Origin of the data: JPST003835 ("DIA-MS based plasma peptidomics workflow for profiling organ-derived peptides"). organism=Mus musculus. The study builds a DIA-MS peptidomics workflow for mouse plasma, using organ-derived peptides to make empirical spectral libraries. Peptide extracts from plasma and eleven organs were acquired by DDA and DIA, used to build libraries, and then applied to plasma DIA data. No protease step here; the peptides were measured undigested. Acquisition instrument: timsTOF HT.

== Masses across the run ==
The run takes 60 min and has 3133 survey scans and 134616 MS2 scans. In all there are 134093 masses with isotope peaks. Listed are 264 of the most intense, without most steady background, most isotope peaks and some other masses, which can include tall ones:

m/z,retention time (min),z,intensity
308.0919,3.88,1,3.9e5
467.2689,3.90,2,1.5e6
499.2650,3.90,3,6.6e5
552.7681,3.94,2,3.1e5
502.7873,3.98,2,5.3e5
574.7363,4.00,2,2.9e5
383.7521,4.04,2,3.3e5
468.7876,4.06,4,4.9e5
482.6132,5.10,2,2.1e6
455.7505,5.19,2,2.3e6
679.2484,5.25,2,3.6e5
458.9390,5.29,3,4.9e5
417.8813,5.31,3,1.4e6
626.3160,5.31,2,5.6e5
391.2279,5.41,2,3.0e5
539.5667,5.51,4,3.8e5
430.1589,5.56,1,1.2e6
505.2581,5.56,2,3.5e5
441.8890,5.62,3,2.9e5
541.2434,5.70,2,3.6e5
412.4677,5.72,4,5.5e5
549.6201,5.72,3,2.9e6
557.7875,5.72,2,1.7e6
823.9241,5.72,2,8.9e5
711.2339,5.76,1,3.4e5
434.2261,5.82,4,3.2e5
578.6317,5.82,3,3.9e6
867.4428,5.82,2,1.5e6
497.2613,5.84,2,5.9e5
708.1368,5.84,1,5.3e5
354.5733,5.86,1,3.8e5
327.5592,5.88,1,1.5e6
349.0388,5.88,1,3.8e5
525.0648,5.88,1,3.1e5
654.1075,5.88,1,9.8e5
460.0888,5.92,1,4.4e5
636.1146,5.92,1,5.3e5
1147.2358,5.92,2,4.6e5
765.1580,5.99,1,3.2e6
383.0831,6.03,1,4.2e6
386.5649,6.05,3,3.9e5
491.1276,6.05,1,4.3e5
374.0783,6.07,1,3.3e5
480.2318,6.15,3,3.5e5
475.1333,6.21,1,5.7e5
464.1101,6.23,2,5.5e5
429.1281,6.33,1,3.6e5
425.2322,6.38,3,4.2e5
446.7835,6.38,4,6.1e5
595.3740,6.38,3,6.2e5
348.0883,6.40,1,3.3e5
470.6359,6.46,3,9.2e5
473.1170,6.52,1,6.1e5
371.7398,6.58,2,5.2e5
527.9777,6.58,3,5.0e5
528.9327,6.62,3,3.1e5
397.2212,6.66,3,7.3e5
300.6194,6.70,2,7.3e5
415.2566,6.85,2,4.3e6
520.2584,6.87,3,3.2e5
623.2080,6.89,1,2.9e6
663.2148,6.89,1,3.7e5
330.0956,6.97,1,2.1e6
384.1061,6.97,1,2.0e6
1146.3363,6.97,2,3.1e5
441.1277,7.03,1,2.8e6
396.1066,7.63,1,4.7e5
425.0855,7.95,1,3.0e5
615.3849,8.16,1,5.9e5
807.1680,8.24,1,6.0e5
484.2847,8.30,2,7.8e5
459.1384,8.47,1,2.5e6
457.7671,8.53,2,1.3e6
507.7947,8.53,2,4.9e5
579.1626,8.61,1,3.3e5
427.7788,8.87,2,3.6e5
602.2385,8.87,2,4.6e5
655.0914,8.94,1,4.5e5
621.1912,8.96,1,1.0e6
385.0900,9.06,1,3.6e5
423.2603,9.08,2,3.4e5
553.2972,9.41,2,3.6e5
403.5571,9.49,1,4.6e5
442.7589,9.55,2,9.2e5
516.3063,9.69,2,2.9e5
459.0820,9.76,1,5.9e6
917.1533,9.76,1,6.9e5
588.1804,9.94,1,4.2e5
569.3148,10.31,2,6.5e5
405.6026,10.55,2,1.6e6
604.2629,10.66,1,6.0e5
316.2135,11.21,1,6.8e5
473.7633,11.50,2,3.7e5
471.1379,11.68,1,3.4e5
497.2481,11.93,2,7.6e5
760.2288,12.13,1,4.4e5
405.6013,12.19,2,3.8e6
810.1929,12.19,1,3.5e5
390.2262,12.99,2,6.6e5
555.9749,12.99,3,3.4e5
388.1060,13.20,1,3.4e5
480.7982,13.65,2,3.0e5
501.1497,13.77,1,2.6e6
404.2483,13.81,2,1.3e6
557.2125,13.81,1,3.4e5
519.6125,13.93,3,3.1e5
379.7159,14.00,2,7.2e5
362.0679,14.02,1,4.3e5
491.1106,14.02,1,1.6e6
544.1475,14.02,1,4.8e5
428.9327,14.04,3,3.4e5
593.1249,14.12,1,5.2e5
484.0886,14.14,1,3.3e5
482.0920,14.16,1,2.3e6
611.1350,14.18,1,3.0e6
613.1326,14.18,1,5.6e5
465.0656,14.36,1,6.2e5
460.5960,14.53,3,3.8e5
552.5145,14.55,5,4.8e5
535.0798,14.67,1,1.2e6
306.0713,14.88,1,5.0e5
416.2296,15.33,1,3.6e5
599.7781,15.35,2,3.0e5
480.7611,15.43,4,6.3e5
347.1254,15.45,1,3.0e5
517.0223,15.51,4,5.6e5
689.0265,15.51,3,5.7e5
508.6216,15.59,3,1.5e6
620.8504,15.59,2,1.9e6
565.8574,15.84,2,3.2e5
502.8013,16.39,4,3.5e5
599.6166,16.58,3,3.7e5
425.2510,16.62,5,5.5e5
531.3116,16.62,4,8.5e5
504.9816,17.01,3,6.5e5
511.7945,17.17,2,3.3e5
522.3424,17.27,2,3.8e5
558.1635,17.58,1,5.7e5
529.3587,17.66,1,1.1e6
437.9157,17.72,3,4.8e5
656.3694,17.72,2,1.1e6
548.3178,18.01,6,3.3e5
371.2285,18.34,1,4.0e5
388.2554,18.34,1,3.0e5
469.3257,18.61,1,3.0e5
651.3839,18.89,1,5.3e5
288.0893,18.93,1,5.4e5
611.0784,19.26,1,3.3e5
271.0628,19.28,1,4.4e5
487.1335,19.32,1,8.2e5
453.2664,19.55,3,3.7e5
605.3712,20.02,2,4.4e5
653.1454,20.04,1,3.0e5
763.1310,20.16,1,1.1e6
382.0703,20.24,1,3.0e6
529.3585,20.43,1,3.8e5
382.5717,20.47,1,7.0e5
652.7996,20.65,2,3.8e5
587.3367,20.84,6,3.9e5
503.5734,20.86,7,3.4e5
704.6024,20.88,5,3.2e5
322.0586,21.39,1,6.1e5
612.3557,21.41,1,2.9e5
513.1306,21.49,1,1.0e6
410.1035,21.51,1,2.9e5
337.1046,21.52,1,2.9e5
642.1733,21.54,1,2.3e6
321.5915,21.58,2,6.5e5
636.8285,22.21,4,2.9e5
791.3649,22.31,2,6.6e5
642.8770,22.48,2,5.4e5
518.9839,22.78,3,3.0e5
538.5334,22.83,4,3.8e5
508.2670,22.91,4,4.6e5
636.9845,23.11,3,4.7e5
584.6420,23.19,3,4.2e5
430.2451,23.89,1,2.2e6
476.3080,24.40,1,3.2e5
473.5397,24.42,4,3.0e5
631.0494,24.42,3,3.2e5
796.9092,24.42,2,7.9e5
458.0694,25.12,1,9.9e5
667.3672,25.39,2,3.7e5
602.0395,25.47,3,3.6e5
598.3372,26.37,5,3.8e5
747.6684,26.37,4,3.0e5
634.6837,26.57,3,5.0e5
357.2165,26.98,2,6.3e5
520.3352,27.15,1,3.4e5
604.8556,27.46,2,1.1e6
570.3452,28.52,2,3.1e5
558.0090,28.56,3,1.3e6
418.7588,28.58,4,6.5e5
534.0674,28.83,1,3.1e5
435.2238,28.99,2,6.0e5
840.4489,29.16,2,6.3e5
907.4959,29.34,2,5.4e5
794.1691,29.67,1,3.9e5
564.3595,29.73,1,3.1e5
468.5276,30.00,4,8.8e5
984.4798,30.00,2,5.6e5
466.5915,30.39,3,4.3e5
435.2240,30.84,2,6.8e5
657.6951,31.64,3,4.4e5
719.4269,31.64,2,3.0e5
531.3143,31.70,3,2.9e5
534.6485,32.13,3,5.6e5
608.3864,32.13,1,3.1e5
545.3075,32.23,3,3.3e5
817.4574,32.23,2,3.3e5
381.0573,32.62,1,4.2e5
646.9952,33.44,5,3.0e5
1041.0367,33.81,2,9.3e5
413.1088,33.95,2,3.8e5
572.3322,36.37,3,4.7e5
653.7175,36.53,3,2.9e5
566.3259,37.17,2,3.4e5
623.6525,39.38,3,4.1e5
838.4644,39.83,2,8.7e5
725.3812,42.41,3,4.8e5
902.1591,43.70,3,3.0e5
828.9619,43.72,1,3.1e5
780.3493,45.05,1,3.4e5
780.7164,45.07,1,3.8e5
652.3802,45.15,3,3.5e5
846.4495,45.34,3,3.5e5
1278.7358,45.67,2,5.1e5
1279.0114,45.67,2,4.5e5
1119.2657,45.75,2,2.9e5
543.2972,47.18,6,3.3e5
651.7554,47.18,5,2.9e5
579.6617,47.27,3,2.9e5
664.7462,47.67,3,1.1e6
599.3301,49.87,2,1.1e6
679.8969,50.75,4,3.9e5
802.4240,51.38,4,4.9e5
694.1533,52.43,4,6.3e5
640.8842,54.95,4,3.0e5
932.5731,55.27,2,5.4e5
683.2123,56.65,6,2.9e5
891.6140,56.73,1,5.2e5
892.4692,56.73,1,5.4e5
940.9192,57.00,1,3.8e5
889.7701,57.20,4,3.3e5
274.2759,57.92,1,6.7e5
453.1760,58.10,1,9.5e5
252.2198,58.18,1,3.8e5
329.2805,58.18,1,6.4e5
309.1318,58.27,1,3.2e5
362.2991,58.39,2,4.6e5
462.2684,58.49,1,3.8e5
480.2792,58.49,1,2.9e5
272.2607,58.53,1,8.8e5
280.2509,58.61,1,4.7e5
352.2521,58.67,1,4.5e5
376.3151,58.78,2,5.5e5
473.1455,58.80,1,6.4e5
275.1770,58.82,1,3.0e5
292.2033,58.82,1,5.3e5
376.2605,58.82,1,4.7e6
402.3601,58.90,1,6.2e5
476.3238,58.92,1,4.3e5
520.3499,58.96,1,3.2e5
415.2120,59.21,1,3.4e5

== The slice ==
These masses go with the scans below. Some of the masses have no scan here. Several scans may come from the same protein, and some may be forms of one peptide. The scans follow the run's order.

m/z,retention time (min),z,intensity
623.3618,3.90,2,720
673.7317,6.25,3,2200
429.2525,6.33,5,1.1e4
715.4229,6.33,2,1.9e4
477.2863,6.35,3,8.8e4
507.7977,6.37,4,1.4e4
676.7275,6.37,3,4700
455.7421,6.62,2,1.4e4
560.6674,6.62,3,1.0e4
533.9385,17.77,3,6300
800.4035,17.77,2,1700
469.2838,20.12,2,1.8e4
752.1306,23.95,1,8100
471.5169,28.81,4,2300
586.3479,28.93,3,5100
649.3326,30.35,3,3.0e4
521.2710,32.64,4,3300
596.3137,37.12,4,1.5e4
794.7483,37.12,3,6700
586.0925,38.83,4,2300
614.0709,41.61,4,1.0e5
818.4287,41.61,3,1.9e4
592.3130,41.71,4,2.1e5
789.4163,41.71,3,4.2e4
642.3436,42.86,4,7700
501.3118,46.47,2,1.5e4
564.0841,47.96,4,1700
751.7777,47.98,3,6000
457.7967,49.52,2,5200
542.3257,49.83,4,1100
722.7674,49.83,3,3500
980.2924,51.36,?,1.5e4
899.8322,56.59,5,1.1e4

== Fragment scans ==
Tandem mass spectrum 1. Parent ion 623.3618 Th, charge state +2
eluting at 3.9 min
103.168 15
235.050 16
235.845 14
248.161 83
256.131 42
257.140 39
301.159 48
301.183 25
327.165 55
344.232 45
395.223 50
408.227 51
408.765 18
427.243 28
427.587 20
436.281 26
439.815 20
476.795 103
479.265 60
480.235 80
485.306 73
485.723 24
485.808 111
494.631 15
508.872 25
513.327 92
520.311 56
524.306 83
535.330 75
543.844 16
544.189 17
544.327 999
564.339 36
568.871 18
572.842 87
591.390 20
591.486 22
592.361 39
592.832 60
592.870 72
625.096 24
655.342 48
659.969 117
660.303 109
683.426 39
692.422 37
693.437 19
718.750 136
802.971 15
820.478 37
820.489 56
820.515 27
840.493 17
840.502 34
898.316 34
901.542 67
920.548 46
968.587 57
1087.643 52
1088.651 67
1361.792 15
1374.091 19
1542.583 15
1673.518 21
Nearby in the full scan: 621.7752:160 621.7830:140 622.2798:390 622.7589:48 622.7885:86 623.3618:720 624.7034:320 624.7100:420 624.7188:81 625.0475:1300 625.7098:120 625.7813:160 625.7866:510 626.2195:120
Marked peaks:
544.327 → y10^2
248.161 → y2
535.330 → y10-H2O^2
901.542 → y8-H2O
1088.651 → y10+i
820.489 → y7
327.165 → b4
1087.643 → y10
408.227 → b5-H2O
655.342 → b7
344.232 → int(KSK)
256.131 → b3
692.422 → y6
591.390 → y5
Leading candidate: SAPAVQTKSKKT (prob. 0.99)

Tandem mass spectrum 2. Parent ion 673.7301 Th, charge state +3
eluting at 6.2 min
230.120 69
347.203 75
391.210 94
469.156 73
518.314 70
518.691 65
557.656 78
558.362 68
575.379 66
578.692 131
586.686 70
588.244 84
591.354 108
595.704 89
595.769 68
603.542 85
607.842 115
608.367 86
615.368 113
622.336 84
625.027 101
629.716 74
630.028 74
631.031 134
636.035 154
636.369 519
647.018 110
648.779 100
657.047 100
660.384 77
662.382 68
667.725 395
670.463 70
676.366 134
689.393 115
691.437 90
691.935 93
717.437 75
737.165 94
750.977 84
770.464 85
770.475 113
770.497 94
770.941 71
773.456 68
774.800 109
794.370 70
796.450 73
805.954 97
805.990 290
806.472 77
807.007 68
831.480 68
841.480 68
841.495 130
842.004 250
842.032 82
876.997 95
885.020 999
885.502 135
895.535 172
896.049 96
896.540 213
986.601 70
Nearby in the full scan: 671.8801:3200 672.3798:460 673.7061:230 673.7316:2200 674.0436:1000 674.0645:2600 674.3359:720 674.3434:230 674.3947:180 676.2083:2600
Marked peaks:
885.020 → y17^2
667.725 → parent-H2O^3
805.990 → y15^2
842.004 → y16^2+i
895.535 → b17^2
636.035 → y18^3
676.366 → b7
841.495 → y16^2
391.210 → b4-H2O
608.367 → y11^2
986.601 → y9
831.480 → b16^2
Leading candidate: LHSAPAVQTKSKKTLAKPN (prob. 0.90)

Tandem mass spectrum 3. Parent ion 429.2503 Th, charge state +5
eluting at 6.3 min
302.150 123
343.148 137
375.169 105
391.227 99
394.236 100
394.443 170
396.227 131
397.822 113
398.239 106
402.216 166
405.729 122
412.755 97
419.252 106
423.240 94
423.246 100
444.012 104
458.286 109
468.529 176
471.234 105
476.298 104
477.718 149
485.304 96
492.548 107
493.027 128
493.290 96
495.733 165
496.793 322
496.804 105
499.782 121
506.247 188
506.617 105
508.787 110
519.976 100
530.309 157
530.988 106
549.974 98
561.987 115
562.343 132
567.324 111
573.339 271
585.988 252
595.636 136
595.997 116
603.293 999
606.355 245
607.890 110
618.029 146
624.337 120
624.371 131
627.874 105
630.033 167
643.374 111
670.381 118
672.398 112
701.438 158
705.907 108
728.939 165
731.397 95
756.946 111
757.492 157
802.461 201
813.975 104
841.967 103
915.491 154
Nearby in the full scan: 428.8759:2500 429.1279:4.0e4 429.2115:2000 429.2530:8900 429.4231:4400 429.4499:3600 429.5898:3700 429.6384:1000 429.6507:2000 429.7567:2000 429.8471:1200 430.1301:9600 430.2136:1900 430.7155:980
Marked peaks:
603.293 → y5
506.247 → y4
530.309 → y14^3
915.491 → y8
396.227 → int(PAVQ)
302.150 → y5^2
499.782 → b10^2
508.787 → y9^2
375.169 → y3-NH3
627.874 → y11-H2O^2
731.397 → y6
Leading candidate: SAPAVQTKSKKTLAKPNMKN (prob. 0.90)

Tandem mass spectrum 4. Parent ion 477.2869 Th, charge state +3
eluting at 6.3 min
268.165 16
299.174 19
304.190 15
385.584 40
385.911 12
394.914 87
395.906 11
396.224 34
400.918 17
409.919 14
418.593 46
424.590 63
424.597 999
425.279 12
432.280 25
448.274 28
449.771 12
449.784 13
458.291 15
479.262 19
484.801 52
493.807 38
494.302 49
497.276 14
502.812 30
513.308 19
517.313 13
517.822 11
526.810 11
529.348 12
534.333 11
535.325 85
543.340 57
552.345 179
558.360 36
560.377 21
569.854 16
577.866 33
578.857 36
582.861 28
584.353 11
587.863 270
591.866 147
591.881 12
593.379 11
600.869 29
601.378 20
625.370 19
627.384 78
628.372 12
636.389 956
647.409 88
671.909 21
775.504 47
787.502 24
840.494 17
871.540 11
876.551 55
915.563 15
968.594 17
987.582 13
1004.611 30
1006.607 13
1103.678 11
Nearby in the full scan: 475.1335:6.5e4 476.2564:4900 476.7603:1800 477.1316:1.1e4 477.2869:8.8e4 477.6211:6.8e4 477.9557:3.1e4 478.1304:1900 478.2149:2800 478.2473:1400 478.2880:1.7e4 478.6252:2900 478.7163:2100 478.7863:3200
Against scan 1, this peptide measures about 184.13 Da heavier. Shifted by that mass, divided by the ion's charge: scan 1's y2 to 432.280 (y4 here), y5 to 775.504 (y7 here), y6 to 876.551 (y8 here), y7 to 1004.611 (y9 here), y10^2 to 636.389 (y12^2 here).
Marked peaks:
424.597 → y12^3
636.389 → y12^2
587.863 → y11^2
552.345 → y10^2
647.409 → y6
627.384 → y12-H2O^2
876.551 → y8
494.302 → y9-NH3^2
775.504 → y7
493.807 → y9-H2O^2
578.857 → y11-H2O^2
396.224 → int(PAVQ)
1004.611 → y9
502.812 → y9^2
448.274 → y13^3
432.280 → y4
560.377 → y5
671.909 → y13^2
299.174 → int(AVQ)
625.370 → int(PAVQTK)
268.165 → int(PAV)
304.190 → y3
497.276 → int(PAVQT)
987.582 → y9-NH3
1103.678 → y10
Leading candidate: SAPAVQTKSKKTLA (prob. 0.99)

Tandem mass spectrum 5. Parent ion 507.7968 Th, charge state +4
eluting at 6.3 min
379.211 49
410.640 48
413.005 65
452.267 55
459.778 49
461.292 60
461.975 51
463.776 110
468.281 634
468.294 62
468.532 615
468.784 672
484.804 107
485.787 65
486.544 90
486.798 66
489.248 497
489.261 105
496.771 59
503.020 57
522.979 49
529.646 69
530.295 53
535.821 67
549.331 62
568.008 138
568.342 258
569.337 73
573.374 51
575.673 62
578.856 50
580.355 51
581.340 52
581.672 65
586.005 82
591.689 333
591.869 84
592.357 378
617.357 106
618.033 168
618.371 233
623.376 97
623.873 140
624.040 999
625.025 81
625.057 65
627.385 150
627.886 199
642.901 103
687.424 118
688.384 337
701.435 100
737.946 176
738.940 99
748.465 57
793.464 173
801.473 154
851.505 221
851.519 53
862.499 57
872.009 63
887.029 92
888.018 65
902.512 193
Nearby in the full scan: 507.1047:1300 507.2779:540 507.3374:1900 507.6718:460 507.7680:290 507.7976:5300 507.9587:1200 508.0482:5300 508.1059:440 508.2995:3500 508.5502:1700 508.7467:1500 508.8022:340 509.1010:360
Against scan 4, this peptide measures about 598.32 Da heavier. Shifted by that mass, divided by the ion's charge: scan 4's y3 to 902.512 (y8 here), y10^2 to 851.505 (y15^2 here), y11^2 to 887.029 (y16^2 here), y12^3 to 624.040 (y17^3 here).
Marked peaks:
624.040 → y17^3
468.784 → y17^4+2i
468.281 → y17^4
468.532 → y17^4+i
489.248 → y4
688.384 → y6
591.689 → y16^3
568.342 → y15^3+i
851.505 → y15^2
902.512 → y8
737.946 → y13^2
793.464 → y14-NH3^2
801.473 → y7
623.873 → y11^2+i
568.008 → y15^3
687.424 → y12^2
623.376 → y11^2
887.029 → y16^2
Leading candidate: SAPAVQTKSKKTLAKPNMK (prob. 0.99)

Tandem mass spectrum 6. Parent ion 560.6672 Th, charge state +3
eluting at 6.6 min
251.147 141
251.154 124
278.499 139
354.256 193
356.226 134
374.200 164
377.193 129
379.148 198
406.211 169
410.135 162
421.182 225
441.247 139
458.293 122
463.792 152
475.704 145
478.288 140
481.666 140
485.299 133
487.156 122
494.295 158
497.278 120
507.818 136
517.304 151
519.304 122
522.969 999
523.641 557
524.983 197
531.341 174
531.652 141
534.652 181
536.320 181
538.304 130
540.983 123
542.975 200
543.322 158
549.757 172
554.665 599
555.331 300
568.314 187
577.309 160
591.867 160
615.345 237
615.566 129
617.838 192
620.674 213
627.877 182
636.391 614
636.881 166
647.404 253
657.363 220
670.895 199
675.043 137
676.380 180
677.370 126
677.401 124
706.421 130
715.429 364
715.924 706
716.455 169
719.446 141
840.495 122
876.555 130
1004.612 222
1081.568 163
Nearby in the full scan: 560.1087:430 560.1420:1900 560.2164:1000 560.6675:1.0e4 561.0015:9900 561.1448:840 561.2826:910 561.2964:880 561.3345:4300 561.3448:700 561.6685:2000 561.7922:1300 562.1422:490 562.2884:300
Compared with scan 4, the neutral mass is about 250.14 Da heavier. The peaks in common include that scan's y6, y8, y9 and y12^2.
Marked peaks:
522.969 → y15^3
636.391 → y12^2
554.665 → parent-H2O^3
715.429 → y14^2
647.404 → y6
1004.612 → y9
627.877 → y12-NH3^2
676.380 → b7
577.309 → b6
494.295 → y9-NH3^2
251.147 → b2
706.421 → y14-H2O^2
876.555 → y8
840.495 → parent^2
Leading candidate: LHSAPAVQTKSKKTLA (prob. 0.90)

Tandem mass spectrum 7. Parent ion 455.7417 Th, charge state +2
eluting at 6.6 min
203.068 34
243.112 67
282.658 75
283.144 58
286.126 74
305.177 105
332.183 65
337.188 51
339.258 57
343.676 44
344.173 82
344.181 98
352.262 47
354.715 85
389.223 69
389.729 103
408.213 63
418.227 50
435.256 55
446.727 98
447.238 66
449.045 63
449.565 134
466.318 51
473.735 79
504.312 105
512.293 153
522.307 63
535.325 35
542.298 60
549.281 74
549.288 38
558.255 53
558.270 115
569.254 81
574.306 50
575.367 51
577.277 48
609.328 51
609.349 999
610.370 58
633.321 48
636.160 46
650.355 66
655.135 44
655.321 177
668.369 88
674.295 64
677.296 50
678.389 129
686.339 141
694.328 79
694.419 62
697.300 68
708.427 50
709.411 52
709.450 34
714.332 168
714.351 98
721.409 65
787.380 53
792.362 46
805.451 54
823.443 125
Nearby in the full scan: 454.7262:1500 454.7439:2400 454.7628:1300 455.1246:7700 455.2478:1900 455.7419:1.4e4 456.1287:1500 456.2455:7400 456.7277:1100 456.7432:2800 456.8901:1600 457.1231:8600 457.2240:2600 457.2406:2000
Marked peaks:
609.349 → y5
512.293 → y4
823.443 → y7
305.177 → y5^2
446.727 → parent-H2O^2
668.369 → b6
354.715 → y6^2
243.112 → y2
650.355 → b6-H2O
466.318 → int(VPIR)
708.427 → y6
203.068 → b2
Leading candidate: SDVPIRHS (prob. 0.99)

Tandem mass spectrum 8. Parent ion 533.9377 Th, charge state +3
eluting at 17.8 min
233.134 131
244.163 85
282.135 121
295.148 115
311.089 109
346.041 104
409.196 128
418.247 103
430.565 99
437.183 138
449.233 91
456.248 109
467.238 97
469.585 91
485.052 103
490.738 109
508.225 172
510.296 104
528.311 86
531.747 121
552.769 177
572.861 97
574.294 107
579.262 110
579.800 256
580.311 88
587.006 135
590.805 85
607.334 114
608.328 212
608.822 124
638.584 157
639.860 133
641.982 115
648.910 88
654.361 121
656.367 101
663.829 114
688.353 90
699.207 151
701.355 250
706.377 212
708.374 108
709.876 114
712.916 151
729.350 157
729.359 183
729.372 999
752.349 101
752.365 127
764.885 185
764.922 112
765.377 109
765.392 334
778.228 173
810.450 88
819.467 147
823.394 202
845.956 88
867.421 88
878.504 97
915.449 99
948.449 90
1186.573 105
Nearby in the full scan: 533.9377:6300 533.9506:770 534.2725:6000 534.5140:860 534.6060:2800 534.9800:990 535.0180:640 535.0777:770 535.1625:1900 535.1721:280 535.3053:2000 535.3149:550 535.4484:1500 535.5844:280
Marked peaks:
765.392 → y15^2+i
579.800 → y10^2
706.377 → y6
764.885 → y15^2
729.359 → y14^2
552.769 → b12-H2O^2
819.467 → y7
295.148 → y5-H2O^2
663.829 → y12-NH3^2
579.262 → b7
467.238 → y8-NH3^2
688.353 → y6-H2O
244.163 → y2
Leading candidate: AAGGQGHAMIVEAYPK (prob. 0.90)

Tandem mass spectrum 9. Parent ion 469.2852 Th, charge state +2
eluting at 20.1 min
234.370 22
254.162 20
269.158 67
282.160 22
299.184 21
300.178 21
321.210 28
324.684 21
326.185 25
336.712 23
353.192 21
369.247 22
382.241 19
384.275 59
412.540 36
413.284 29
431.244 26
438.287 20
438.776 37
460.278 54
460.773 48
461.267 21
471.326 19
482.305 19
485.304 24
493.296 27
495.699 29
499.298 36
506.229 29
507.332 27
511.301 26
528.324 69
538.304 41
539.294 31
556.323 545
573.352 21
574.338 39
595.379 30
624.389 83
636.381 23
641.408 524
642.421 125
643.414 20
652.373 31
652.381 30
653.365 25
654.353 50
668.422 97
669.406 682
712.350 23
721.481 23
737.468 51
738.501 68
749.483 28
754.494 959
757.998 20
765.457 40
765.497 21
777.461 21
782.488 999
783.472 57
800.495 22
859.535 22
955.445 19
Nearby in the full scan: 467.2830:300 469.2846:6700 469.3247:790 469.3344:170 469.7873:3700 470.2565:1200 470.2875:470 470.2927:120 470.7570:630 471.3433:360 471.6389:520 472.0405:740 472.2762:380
Marked peaks:
782.488 → b8
754.494 → a8
669.406 → b7
556.323 → b6
641.408 → a7
528.324 → a6
269.158 → y2
460.278 → parent-H2O^2
460.773 → parent-NH3^2
538.304 → b6-H2O
765.457 → b8-NH3
499.298 → b5
539.294 → b6-NH3
652.381 → b7-NH3
282.160 → b3-NH3
299.184 → b3
382.241 → y3
Leading candidate: RAALSGLLH (prob. 0.99)

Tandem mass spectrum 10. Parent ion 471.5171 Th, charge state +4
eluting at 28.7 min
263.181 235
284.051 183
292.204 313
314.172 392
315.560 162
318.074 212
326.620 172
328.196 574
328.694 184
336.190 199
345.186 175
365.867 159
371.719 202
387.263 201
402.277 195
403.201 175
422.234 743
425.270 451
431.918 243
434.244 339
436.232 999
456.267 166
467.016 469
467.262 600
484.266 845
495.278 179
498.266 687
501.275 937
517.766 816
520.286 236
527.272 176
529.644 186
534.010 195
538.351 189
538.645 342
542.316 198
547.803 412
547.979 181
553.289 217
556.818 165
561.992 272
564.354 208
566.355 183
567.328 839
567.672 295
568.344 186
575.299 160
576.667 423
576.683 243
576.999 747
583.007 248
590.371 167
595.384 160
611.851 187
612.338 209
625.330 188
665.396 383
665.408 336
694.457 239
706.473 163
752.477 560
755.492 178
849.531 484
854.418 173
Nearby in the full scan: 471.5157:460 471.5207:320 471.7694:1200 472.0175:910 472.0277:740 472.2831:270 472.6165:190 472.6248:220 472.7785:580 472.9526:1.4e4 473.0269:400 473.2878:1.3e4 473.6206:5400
Marked peaks:
436.232 → b7^2
501.275 → b12^3
517.766 → b8^2
576.999 → b14^3+i
467.262 → parent-NH3^4
752.477 → y6
849.531 → y7
467.016 → parent-H2O^4
425.270 → y7^2
576.667 → b14^3
314.172 → b5^2
553.289 → b4-NH3
538.351 → y4
854.418 → b7-NH3
Leading candidate: RQREGPFYPTLRLLH (prob. 0.99)

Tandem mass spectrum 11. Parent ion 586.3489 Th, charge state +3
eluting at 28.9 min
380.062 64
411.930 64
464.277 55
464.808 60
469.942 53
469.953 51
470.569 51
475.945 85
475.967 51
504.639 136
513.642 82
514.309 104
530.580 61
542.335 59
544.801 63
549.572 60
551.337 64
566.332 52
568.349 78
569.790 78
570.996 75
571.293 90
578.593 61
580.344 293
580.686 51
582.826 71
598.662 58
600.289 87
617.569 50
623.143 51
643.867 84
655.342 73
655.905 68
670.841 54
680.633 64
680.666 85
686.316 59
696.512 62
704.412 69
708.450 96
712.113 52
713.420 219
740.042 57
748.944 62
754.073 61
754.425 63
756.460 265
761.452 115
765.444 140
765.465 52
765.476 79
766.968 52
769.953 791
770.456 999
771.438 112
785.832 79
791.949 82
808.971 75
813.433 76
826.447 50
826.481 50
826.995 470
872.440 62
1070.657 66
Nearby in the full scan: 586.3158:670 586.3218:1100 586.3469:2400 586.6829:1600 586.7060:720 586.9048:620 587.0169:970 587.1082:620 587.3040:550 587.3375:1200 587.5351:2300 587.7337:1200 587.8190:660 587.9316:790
Marked peaks:
770.456 → b14^2+i
769.953 → b14^2
580.344 → parent-H2O^3
756.460 → y14-NH3^2
713.420 → b13^2
761.452 → b14-NH3^2
771.438 → b7
704.412 → b13-H2O^2
826.481 → b15^2
Leading candidate: DLNKAKTLGQRLSLLS (prob. 0.90)

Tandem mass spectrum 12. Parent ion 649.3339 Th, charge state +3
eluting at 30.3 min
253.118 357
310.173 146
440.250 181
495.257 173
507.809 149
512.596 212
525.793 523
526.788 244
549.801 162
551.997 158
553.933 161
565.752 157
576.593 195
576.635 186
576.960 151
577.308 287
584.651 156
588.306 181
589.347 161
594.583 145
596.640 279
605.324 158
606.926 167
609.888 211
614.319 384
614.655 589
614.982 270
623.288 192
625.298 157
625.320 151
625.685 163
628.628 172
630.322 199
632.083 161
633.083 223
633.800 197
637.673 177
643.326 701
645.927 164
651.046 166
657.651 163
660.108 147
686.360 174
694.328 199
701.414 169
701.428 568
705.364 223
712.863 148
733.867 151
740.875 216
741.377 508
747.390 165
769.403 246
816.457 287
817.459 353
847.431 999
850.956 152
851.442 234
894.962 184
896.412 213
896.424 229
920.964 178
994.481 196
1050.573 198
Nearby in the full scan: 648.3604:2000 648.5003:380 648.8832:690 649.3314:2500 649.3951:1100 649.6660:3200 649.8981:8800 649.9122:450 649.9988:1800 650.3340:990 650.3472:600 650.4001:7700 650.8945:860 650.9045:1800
Marked peaks:
643.326 → parent-H2O^3
701.428 → y7
525.793 → y10^2
816.457 → y8
596.640 → y16^3
769.403 → y14^2
896.424 → b8
705.364 → y13^2
630.322 → y17^3
1050.573 → y10
623.288 → b11^2
920.964 → b17^2
850.956 → y15^2
Leading candidate: GTSYKDLMPHDLARAALS (prob. 0.90)

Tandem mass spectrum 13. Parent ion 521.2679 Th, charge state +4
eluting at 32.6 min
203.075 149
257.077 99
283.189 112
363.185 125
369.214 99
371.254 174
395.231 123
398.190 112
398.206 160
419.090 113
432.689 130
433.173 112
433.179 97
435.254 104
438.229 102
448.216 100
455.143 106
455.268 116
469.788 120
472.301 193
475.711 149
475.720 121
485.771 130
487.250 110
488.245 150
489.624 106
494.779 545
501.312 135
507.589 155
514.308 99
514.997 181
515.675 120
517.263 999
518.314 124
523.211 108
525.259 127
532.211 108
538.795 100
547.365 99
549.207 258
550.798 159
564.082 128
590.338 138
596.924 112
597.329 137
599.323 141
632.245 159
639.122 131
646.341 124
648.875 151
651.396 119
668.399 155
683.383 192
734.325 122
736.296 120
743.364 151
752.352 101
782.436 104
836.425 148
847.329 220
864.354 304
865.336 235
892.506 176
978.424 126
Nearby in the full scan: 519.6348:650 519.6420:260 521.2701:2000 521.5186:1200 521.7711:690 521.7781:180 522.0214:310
Marked peaks:
517.263 → y5
494.779 → y9^2
864.354 → b8-H2O
549.207 → b5-H2O
865.336 → b8-NH3
398.206 → int(PGKD)
485.771 → y9-H2O^2
978.424 → b9-NH3
363.185 → y3
433.173 → b8-NH3^2
Leading candidate: QDEGHLSDIVPFKVPGKDT (prob. 0.60)

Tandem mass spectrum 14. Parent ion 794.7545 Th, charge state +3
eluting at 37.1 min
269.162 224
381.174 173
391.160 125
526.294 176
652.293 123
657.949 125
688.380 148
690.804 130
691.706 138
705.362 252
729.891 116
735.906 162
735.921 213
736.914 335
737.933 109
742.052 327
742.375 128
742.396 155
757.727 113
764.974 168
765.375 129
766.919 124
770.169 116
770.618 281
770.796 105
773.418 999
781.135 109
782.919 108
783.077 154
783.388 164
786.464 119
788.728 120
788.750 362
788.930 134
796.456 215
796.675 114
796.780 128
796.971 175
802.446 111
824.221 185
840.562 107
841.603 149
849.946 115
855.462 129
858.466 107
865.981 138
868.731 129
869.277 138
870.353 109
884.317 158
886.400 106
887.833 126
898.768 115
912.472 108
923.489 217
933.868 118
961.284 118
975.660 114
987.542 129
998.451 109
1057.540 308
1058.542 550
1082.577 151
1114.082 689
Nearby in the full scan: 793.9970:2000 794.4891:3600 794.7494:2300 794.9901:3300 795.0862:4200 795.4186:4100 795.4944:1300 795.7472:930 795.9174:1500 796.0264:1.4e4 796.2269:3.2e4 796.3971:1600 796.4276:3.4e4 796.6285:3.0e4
Relative to scan 12, the neutral mass is about 436.26 Da heavier. Shifted by that mass, divided by the ion's charge: scan 12's y13^2 to 923.489 (y17^2 here), y14^2 to 987.542 (y18^2 here), y16^3 to 742.052 (y20^3 here).
Marked peaks:
773.418 → parent-CH4SO^3
1114.082 → b21^2
788.750 → parent-H2O^3
742.052 → y20^3
1057.540 → b20^2
269.162 → y2
923.489 → y17^2
526.294 → y5
735.906 → y14^2
865.981 → y16^2
765.375 → b7
987.542 → y18^2
391.160 → b4-H2O
652.293 → b6
Leading candidate: GTSYKDLM(ox)PHDLARAALSGLLH (prob. 0.90)

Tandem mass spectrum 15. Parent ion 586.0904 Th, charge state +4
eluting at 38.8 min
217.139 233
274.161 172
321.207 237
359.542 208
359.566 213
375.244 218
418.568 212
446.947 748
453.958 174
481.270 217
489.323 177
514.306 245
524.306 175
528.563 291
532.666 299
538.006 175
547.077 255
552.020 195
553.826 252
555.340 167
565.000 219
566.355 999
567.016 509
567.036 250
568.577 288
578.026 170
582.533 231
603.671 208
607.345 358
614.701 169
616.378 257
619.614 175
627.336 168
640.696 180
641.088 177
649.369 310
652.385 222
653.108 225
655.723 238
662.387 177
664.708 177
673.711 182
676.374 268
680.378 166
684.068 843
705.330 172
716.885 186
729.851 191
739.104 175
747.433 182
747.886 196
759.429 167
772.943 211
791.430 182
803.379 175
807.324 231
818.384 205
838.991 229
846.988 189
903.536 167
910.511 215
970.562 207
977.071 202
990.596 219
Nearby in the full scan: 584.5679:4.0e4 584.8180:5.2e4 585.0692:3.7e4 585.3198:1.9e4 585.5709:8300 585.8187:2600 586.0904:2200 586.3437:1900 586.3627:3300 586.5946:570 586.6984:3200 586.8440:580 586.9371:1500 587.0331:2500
Marked peaks:
684.068 → y18^3
649.369 → b5
676.374 → b11^2
565.000 → y15^3
990.596 → y9
977.071 → y17^2
846.988 → y15^2
903.536 → y16^2
Leading candidate: KYPFILPHQQVDKGAIKFVL (prob. 0.90)

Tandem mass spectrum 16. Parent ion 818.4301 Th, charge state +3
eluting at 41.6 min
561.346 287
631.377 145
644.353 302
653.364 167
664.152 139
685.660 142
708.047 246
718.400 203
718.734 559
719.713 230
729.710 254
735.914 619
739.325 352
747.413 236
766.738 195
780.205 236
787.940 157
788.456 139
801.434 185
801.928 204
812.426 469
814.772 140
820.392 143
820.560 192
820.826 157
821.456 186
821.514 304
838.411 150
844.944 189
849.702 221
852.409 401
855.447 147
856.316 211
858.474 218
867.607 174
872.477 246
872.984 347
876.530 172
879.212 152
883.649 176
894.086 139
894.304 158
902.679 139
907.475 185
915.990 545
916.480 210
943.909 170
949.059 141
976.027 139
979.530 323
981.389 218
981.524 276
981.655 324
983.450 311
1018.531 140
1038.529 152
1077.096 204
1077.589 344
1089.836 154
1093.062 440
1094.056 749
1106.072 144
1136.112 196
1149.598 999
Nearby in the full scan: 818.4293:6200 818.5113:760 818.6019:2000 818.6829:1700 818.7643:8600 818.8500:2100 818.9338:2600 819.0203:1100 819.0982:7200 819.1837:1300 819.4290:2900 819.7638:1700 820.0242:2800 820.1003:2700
Against scan 14, this peptide measures about 71.03 Da heavier. Recurring here: scan 14's y14^2. Moved by the same mass, divided by the ion's charge: that scan's b20^2 to 1093.062 (b21^2 here), b21^2 to 1149.598 (b22^2 here).
Marked peaks:
1149.598 → b22^2
735.914 → y14^2
812.426 → parent-H2O^3
1093.062 → b21^2
852.409 → b8
739.325 → b7
979.530 → y18^2
983.450 → b9
561.346 → y11^2
801.434 → y15^2
Leading candidate: SGTSYKDLMPHDLARAALSGLLH (prob. 0.90)

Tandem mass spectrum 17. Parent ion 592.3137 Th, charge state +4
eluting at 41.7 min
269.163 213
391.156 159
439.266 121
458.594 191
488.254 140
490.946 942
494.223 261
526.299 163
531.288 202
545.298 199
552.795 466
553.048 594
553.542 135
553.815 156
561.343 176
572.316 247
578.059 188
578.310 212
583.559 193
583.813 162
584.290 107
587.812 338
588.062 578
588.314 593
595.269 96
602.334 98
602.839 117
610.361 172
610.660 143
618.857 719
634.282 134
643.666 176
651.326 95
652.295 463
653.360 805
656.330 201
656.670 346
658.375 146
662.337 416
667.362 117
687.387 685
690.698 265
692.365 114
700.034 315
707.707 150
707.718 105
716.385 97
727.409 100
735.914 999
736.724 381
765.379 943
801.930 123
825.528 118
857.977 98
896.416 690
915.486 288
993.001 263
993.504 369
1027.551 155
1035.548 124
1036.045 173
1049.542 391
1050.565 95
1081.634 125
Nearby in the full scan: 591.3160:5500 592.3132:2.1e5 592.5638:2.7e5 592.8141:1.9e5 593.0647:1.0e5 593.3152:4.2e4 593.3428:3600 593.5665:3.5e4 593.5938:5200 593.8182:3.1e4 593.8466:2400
Against scan 14, the neutral mass is about 16.02 Da lighter. Recurring here: that scan's b6, b7, y2, y5 and y14^2. Shifted by that mass, divided by the ion's charge: that scan's b20^2 to 1049.542, y16^2 to 857.977, y17^2 to 915.486, y20^3 to 736.724.
Marked peaks:
735.914 → y14^2
765.379 → b7
490.946 → y14^3
653.360 → y18^3
618.857 → y12^2
896.416 → b8
687.387 → y13^2
553.048 → y20^4+i
588.314 → parent-NH3^4+i
588.062 → parent-NH3^4
552.795 → y20^4
652.295 → b6
662.337 → b19^3
1049.542 → b20^2
736.724 → y20^3
993.504 → b19^2+i
587.812 → parent-H2O^4
700.034 → b20^3
915.486 → y17^2
993.001 → b19^2
494.223 → int(SYKD)
572.316 → y16^3
269.163 → y2
578.310 → y21^4+i
458.594 → y13^3
578.059 → y21^4
561.343 → y11^2
526.299 → y5
610.660 → y17^3
488.254 → int(KDLM)
634.282 → b6-H2O
439.266 → y4
707.718 → y19^3
857.977 → y16^2
Leading candidate: GTSYKDLMPHDLARAALSGLLH (prob. 0.99)

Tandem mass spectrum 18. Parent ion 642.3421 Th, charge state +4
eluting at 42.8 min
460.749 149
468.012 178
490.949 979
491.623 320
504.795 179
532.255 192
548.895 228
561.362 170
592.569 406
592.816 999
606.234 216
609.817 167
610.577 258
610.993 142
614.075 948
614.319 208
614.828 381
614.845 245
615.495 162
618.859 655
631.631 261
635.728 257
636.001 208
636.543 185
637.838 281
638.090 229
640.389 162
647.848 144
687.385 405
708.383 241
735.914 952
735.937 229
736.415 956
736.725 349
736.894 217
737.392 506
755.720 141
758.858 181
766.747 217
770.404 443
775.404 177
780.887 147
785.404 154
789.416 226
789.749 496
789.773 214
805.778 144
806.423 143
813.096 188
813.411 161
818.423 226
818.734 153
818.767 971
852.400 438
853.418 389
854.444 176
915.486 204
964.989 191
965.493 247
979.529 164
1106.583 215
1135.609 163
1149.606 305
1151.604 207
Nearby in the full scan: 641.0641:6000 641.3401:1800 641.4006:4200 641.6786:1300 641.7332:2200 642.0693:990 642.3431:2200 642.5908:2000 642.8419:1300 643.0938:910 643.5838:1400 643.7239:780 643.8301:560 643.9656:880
Relative to scan 16, the neutral mass is about 113.07 Da heavier. The peaks in common include that scan's y14^2 and y18^2. Shifted by that mass, divided by the ion's charge: scan 16's b7 to 852.400 (b8 here), b8 to 965.493 (b9 here), b21^2 to 1149.606 (b22^2 here).
Marked peaks:
490.949 → y14^3
736.415 → y14^2+i
735.914 → y14^2
614.075 → y23^4
618.859 → y12^2
737.392 → b7
789.749 → y22^3+i
770.404 → y21^3
852.400 → b8
687.385 → y13^2
736.725 → y20^3
1149.606 → b22^2
637.838 → parent-H2O^4
965.493 → b9
638.090 → parent-NH3^4
818.423 → y23^3
789.416 → y22^3
766.747 → b22^3
915.486 → y17^2
504.795 → y10^2
979.529 → y18^2
Leading candidate: LSGTSYKDLMPHDLARAALSGLLH (prob. 0.99)

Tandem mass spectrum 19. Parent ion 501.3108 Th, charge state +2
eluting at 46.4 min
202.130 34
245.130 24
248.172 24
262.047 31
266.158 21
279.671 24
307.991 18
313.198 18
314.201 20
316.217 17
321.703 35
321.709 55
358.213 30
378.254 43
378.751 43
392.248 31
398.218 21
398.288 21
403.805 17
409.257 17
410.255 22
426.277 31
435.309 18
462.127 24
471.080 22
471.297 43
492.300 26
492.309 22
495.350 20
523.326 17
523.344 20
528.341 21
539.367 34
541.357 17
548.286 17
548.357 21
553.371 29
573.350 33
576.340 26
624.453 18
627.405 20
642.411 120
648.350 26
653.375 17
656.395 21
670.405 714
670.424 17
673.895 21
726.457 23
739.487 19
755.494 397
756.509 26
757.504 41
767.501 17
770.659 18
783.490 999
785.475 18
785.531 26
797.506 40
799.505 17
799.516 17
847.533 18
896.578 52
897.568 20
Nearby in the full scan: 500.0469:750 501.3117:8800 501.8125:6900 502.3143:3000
Marked peaks:
783.490 → b7
670.405 → b6
755.494 → a7
642.411 → a6
896.578 → b8
471.297 → int(IPFL)
392.248 → b7^2
426.277 → b4
358.213 → int(IPF)
576.340 → y5
245.130 → int(PF)
492.309 → parent-H2O^2
398.288 → a4
313.198 → b3
409.257 → b4-NH3
653.375 → b6-NH3
Leading candidate: GVRIPFLLS (prob. 0.99)

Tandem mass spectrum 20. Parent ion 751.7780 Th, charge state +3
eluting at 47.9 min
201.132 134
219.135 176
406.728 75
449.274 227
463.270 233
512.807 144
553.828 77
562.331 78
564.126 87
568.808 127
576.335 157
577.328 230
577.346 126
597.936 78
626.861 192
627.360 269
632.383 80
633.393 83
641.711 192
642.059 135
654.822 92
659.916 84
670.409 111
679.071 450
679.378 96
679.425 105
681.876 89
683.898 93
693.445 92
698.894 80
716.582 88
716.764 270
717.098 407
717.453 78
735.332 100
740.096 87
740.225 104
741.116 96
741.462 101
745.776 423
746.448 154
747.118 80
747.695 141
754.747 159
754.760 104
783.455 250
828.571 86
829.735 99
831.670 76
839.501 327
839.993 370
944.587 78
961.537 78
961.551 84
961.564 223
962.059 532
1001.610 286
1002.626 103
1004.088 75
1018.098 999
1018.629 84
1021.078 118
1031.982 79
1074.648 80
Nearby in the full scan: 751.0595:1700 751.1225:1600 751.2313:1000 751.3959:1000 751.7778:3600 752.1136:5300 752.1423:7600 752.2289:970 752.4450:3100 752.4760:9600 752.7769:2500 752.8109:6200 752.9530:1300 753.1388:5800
Marked peaks:
1018.098 → b18^2
745.776 → parent-H2O^3
839.501 → b15^2
1001.610 → y9
627.360 → b11^2+i
463.270 → b8^2
626.861 → b11^2
219.135 → y2
576.335 → y5
512.807 → b9^2
961.551 → b17^2
1074.648 → b19^2
562.331 → b10^2
944.587 → y8
553.828 → b10-NH3^2
Leading candidate: KPNMKNIVVVEGVRIPFLLS (prob. 0.90)

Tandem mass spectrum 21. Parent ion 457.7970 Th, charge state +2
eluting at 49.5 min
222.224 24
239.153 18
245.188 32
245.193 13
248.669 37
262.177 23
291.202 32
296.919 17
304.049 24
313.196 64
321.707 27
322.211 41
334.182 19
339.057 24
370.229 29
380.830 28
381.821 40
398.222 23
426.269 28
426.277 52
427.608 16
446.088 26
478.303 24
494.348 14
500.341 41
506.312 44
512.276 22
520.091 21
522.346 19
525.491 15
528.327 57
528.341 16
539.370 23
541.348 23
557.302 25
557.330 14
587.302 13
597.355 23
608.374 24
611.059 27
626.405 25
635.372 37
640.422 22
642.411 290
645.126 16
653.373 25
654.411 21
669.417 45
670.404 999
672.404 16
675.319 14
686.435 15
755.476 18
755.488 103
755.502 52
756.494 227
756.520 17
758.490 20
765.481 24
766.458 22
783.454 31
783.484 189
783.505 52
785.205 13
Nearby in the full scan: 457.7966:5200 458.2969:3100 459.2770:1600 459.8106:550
Relative to scan 19, the neutral mass is about 87.03 Da lighter. Shared peaks include that scan's b3, b4, b6 and b7.
Marked peaks:
670.404 → b6
783.484 → b7
755.488 → a7
313.196 → b3
426.277 → b4
506.312 → b5-NH3
245.188 → y2
653.373 → b6-NH3
765.481 → b7-H2O
766.458 → b7-NH3
758.490 → y6
Leading candidate: GVRIPFLL (prob. 0.99)

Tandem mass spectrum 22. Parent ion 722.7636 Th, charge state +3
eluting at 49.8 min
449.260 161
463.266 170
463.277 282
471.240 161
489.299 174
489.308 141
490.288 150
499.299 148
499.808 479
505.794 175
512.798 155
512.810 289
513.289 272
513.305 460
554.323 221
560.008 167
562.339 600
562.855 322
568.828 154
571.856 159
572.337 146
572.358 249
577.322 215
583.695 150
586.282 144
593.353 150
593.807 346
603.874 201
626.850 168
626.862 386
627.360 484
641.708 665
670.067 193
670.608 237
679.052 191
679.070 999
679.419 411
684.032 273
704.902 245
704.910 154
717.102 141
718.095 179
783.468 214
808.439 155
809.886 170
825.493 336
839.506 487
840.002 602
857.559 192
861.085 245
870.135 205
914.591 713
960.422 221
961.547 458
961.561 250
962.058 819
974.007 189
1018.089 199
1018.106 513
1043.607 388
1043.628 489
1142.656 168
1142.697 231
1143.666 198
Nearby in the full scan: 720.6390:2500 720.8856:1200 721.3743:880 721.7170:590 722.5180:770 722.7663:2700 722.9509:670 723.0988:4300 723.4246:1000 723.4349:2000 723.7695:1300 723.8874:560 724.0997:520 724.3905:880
Relative to scan 20, this peptide measures about 87.04 Da lighter. The peaks in common include that scan's b8^2, b9^2, b10^2, b11^2, b15^2, b17^2 and b18^2. Shifted by that mass: scan 20's y8 to 857.559 (y7 here).
Marked peaks:
962.058 → y17-H2O^2
914.591 → y8
840.002 → y15-NH3^2
562.339 → b10^2
1018.106 → b18^2
1043.628 → y9
839.506 → b15^2
627.360 → b11^2+i
513.305 → y9-H2O^2
626.862 → b11^2
562.855 → y10-H2O^2
961.561 → b17^2
704.902 → b13^2
1142.697 → y10
857.559 → y7
463.266 → b8^2
471.240 → b4
571.856 → y10^2
512.798 → b9^2
808.439 → b7-H2O
489.308 → y4
717.102 → parent-NH3^3
Leading candidate: KPNMKNIVVVEGVRIPFLL (prob. 0.99)

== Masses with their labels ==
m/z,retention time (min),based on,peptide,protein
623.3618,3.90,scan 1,SAPAVQTKSKKT,Hadhb
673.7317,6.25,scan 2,LHSAPAVQTKSKKTLAKPN,Hadhb
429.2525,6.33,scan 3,SAPAVQTKSKKTLAKPNMKN,Hadhb
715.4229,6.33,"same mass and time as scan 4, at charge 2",SAPAVQTKSKKTLA,Hadhb
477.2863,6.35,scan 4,SAPAVQTKSKKTLA,Hadhb
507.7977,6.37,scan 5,SAPAVQTKSKKTLAKPNMK,Hadhb
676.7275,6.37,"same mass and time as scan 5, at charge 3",SAPAVQTKSKKTLAKPNMK,Hadhb
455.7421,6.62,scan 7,SDVPIRHS,Hadhb
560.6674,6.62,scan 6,LHSAPAVQTKSKKTLA,Hadhb
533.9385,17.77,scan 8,AAGGQGHAMIVEAYPK,Hadhb
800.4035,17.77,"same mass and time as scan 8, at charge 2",AAGGQGHAMIVEAYPK,Hadhb
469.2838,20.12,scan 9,RAALSGLLH,Hadhb
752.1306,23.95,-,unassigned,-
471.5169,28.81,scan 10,RQREGPFYPTLRLLH,Mcts1
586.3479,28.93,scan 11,DLNKAKTLGQRLSLLS,Hadhb
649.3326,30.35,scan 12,GTSYKDLMPHDLARAALS,Hadhb
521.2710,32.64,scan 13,QDEGHLSDIVPFKVPGKDT (uncertain),"Hadhb, if the peptide is right"
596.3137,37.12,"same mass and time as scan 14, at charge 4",GTSYKDLM(ox)PHDLARAALSGLLH,Hadhb
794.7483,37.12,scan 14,GTSYKDLM(ox)PHDLARAALSGLLH,Hadhb
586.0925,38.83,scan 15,KYPFILPHQQVDKGAIKFVL,Mcts1 (or a close relative)
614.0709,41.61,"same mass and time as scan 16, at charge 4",SGTSYKDLMPHDLARAALSGLLH,Hadhb
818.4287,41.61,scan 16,SGTSYKDLMPHDLARAALSGLLH,Hadhb
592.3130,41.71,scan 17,GTSYKDLMPHDLARAALSGLLH,Hadhb
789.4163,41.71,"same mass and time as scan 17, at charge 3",GTSYKDLMPHDLARAALSGLLH,Hadhb
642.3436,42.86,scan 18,LSGTSYKDLMPHDLARAALSGLLH,Hadhb
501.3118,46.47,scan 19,GVRIPFLLS,Hadhb
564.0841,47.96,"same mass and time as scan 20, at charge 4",KPNMKNIVVVEGVRIPFLLS,Hadhb
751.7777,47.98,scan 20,KPNMKNIVVVEGVRIPFLLS,Hadhb
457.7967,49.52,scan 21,GVRIPFLL,Hadhb
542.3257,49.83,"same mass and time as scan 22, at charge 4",KPNMKNIVVVEGVRIPFLL,Hadhb
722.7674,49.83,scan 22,KPNMKNIVVVEGVRIPFLL,Hadhb
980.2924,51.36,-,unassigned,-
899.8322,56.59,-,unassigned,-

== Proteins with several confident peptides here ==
- Scans 1, 2, 3, 4, 5, 6, 7, 8, 9, 11, 12, 14, 16, 17, 18, 19, 20, 21 and 22: 18 peptides of Trifunctional enzyme subunit beta, mitochondrial (Hadhb, Q99JY0). These scans cover residues 33-90, 170-177, 186-201 and 460-475 of its 475 residues. Scan 13 may belong here too.
- Scans 10 and 15: 2 peptides of Malignant T-cell-amplified sequence 1 (Mcts1, Q9DB27). These scans cover residues 72-106 of its 181 residues. 1 of the peptides could also come from a close relative.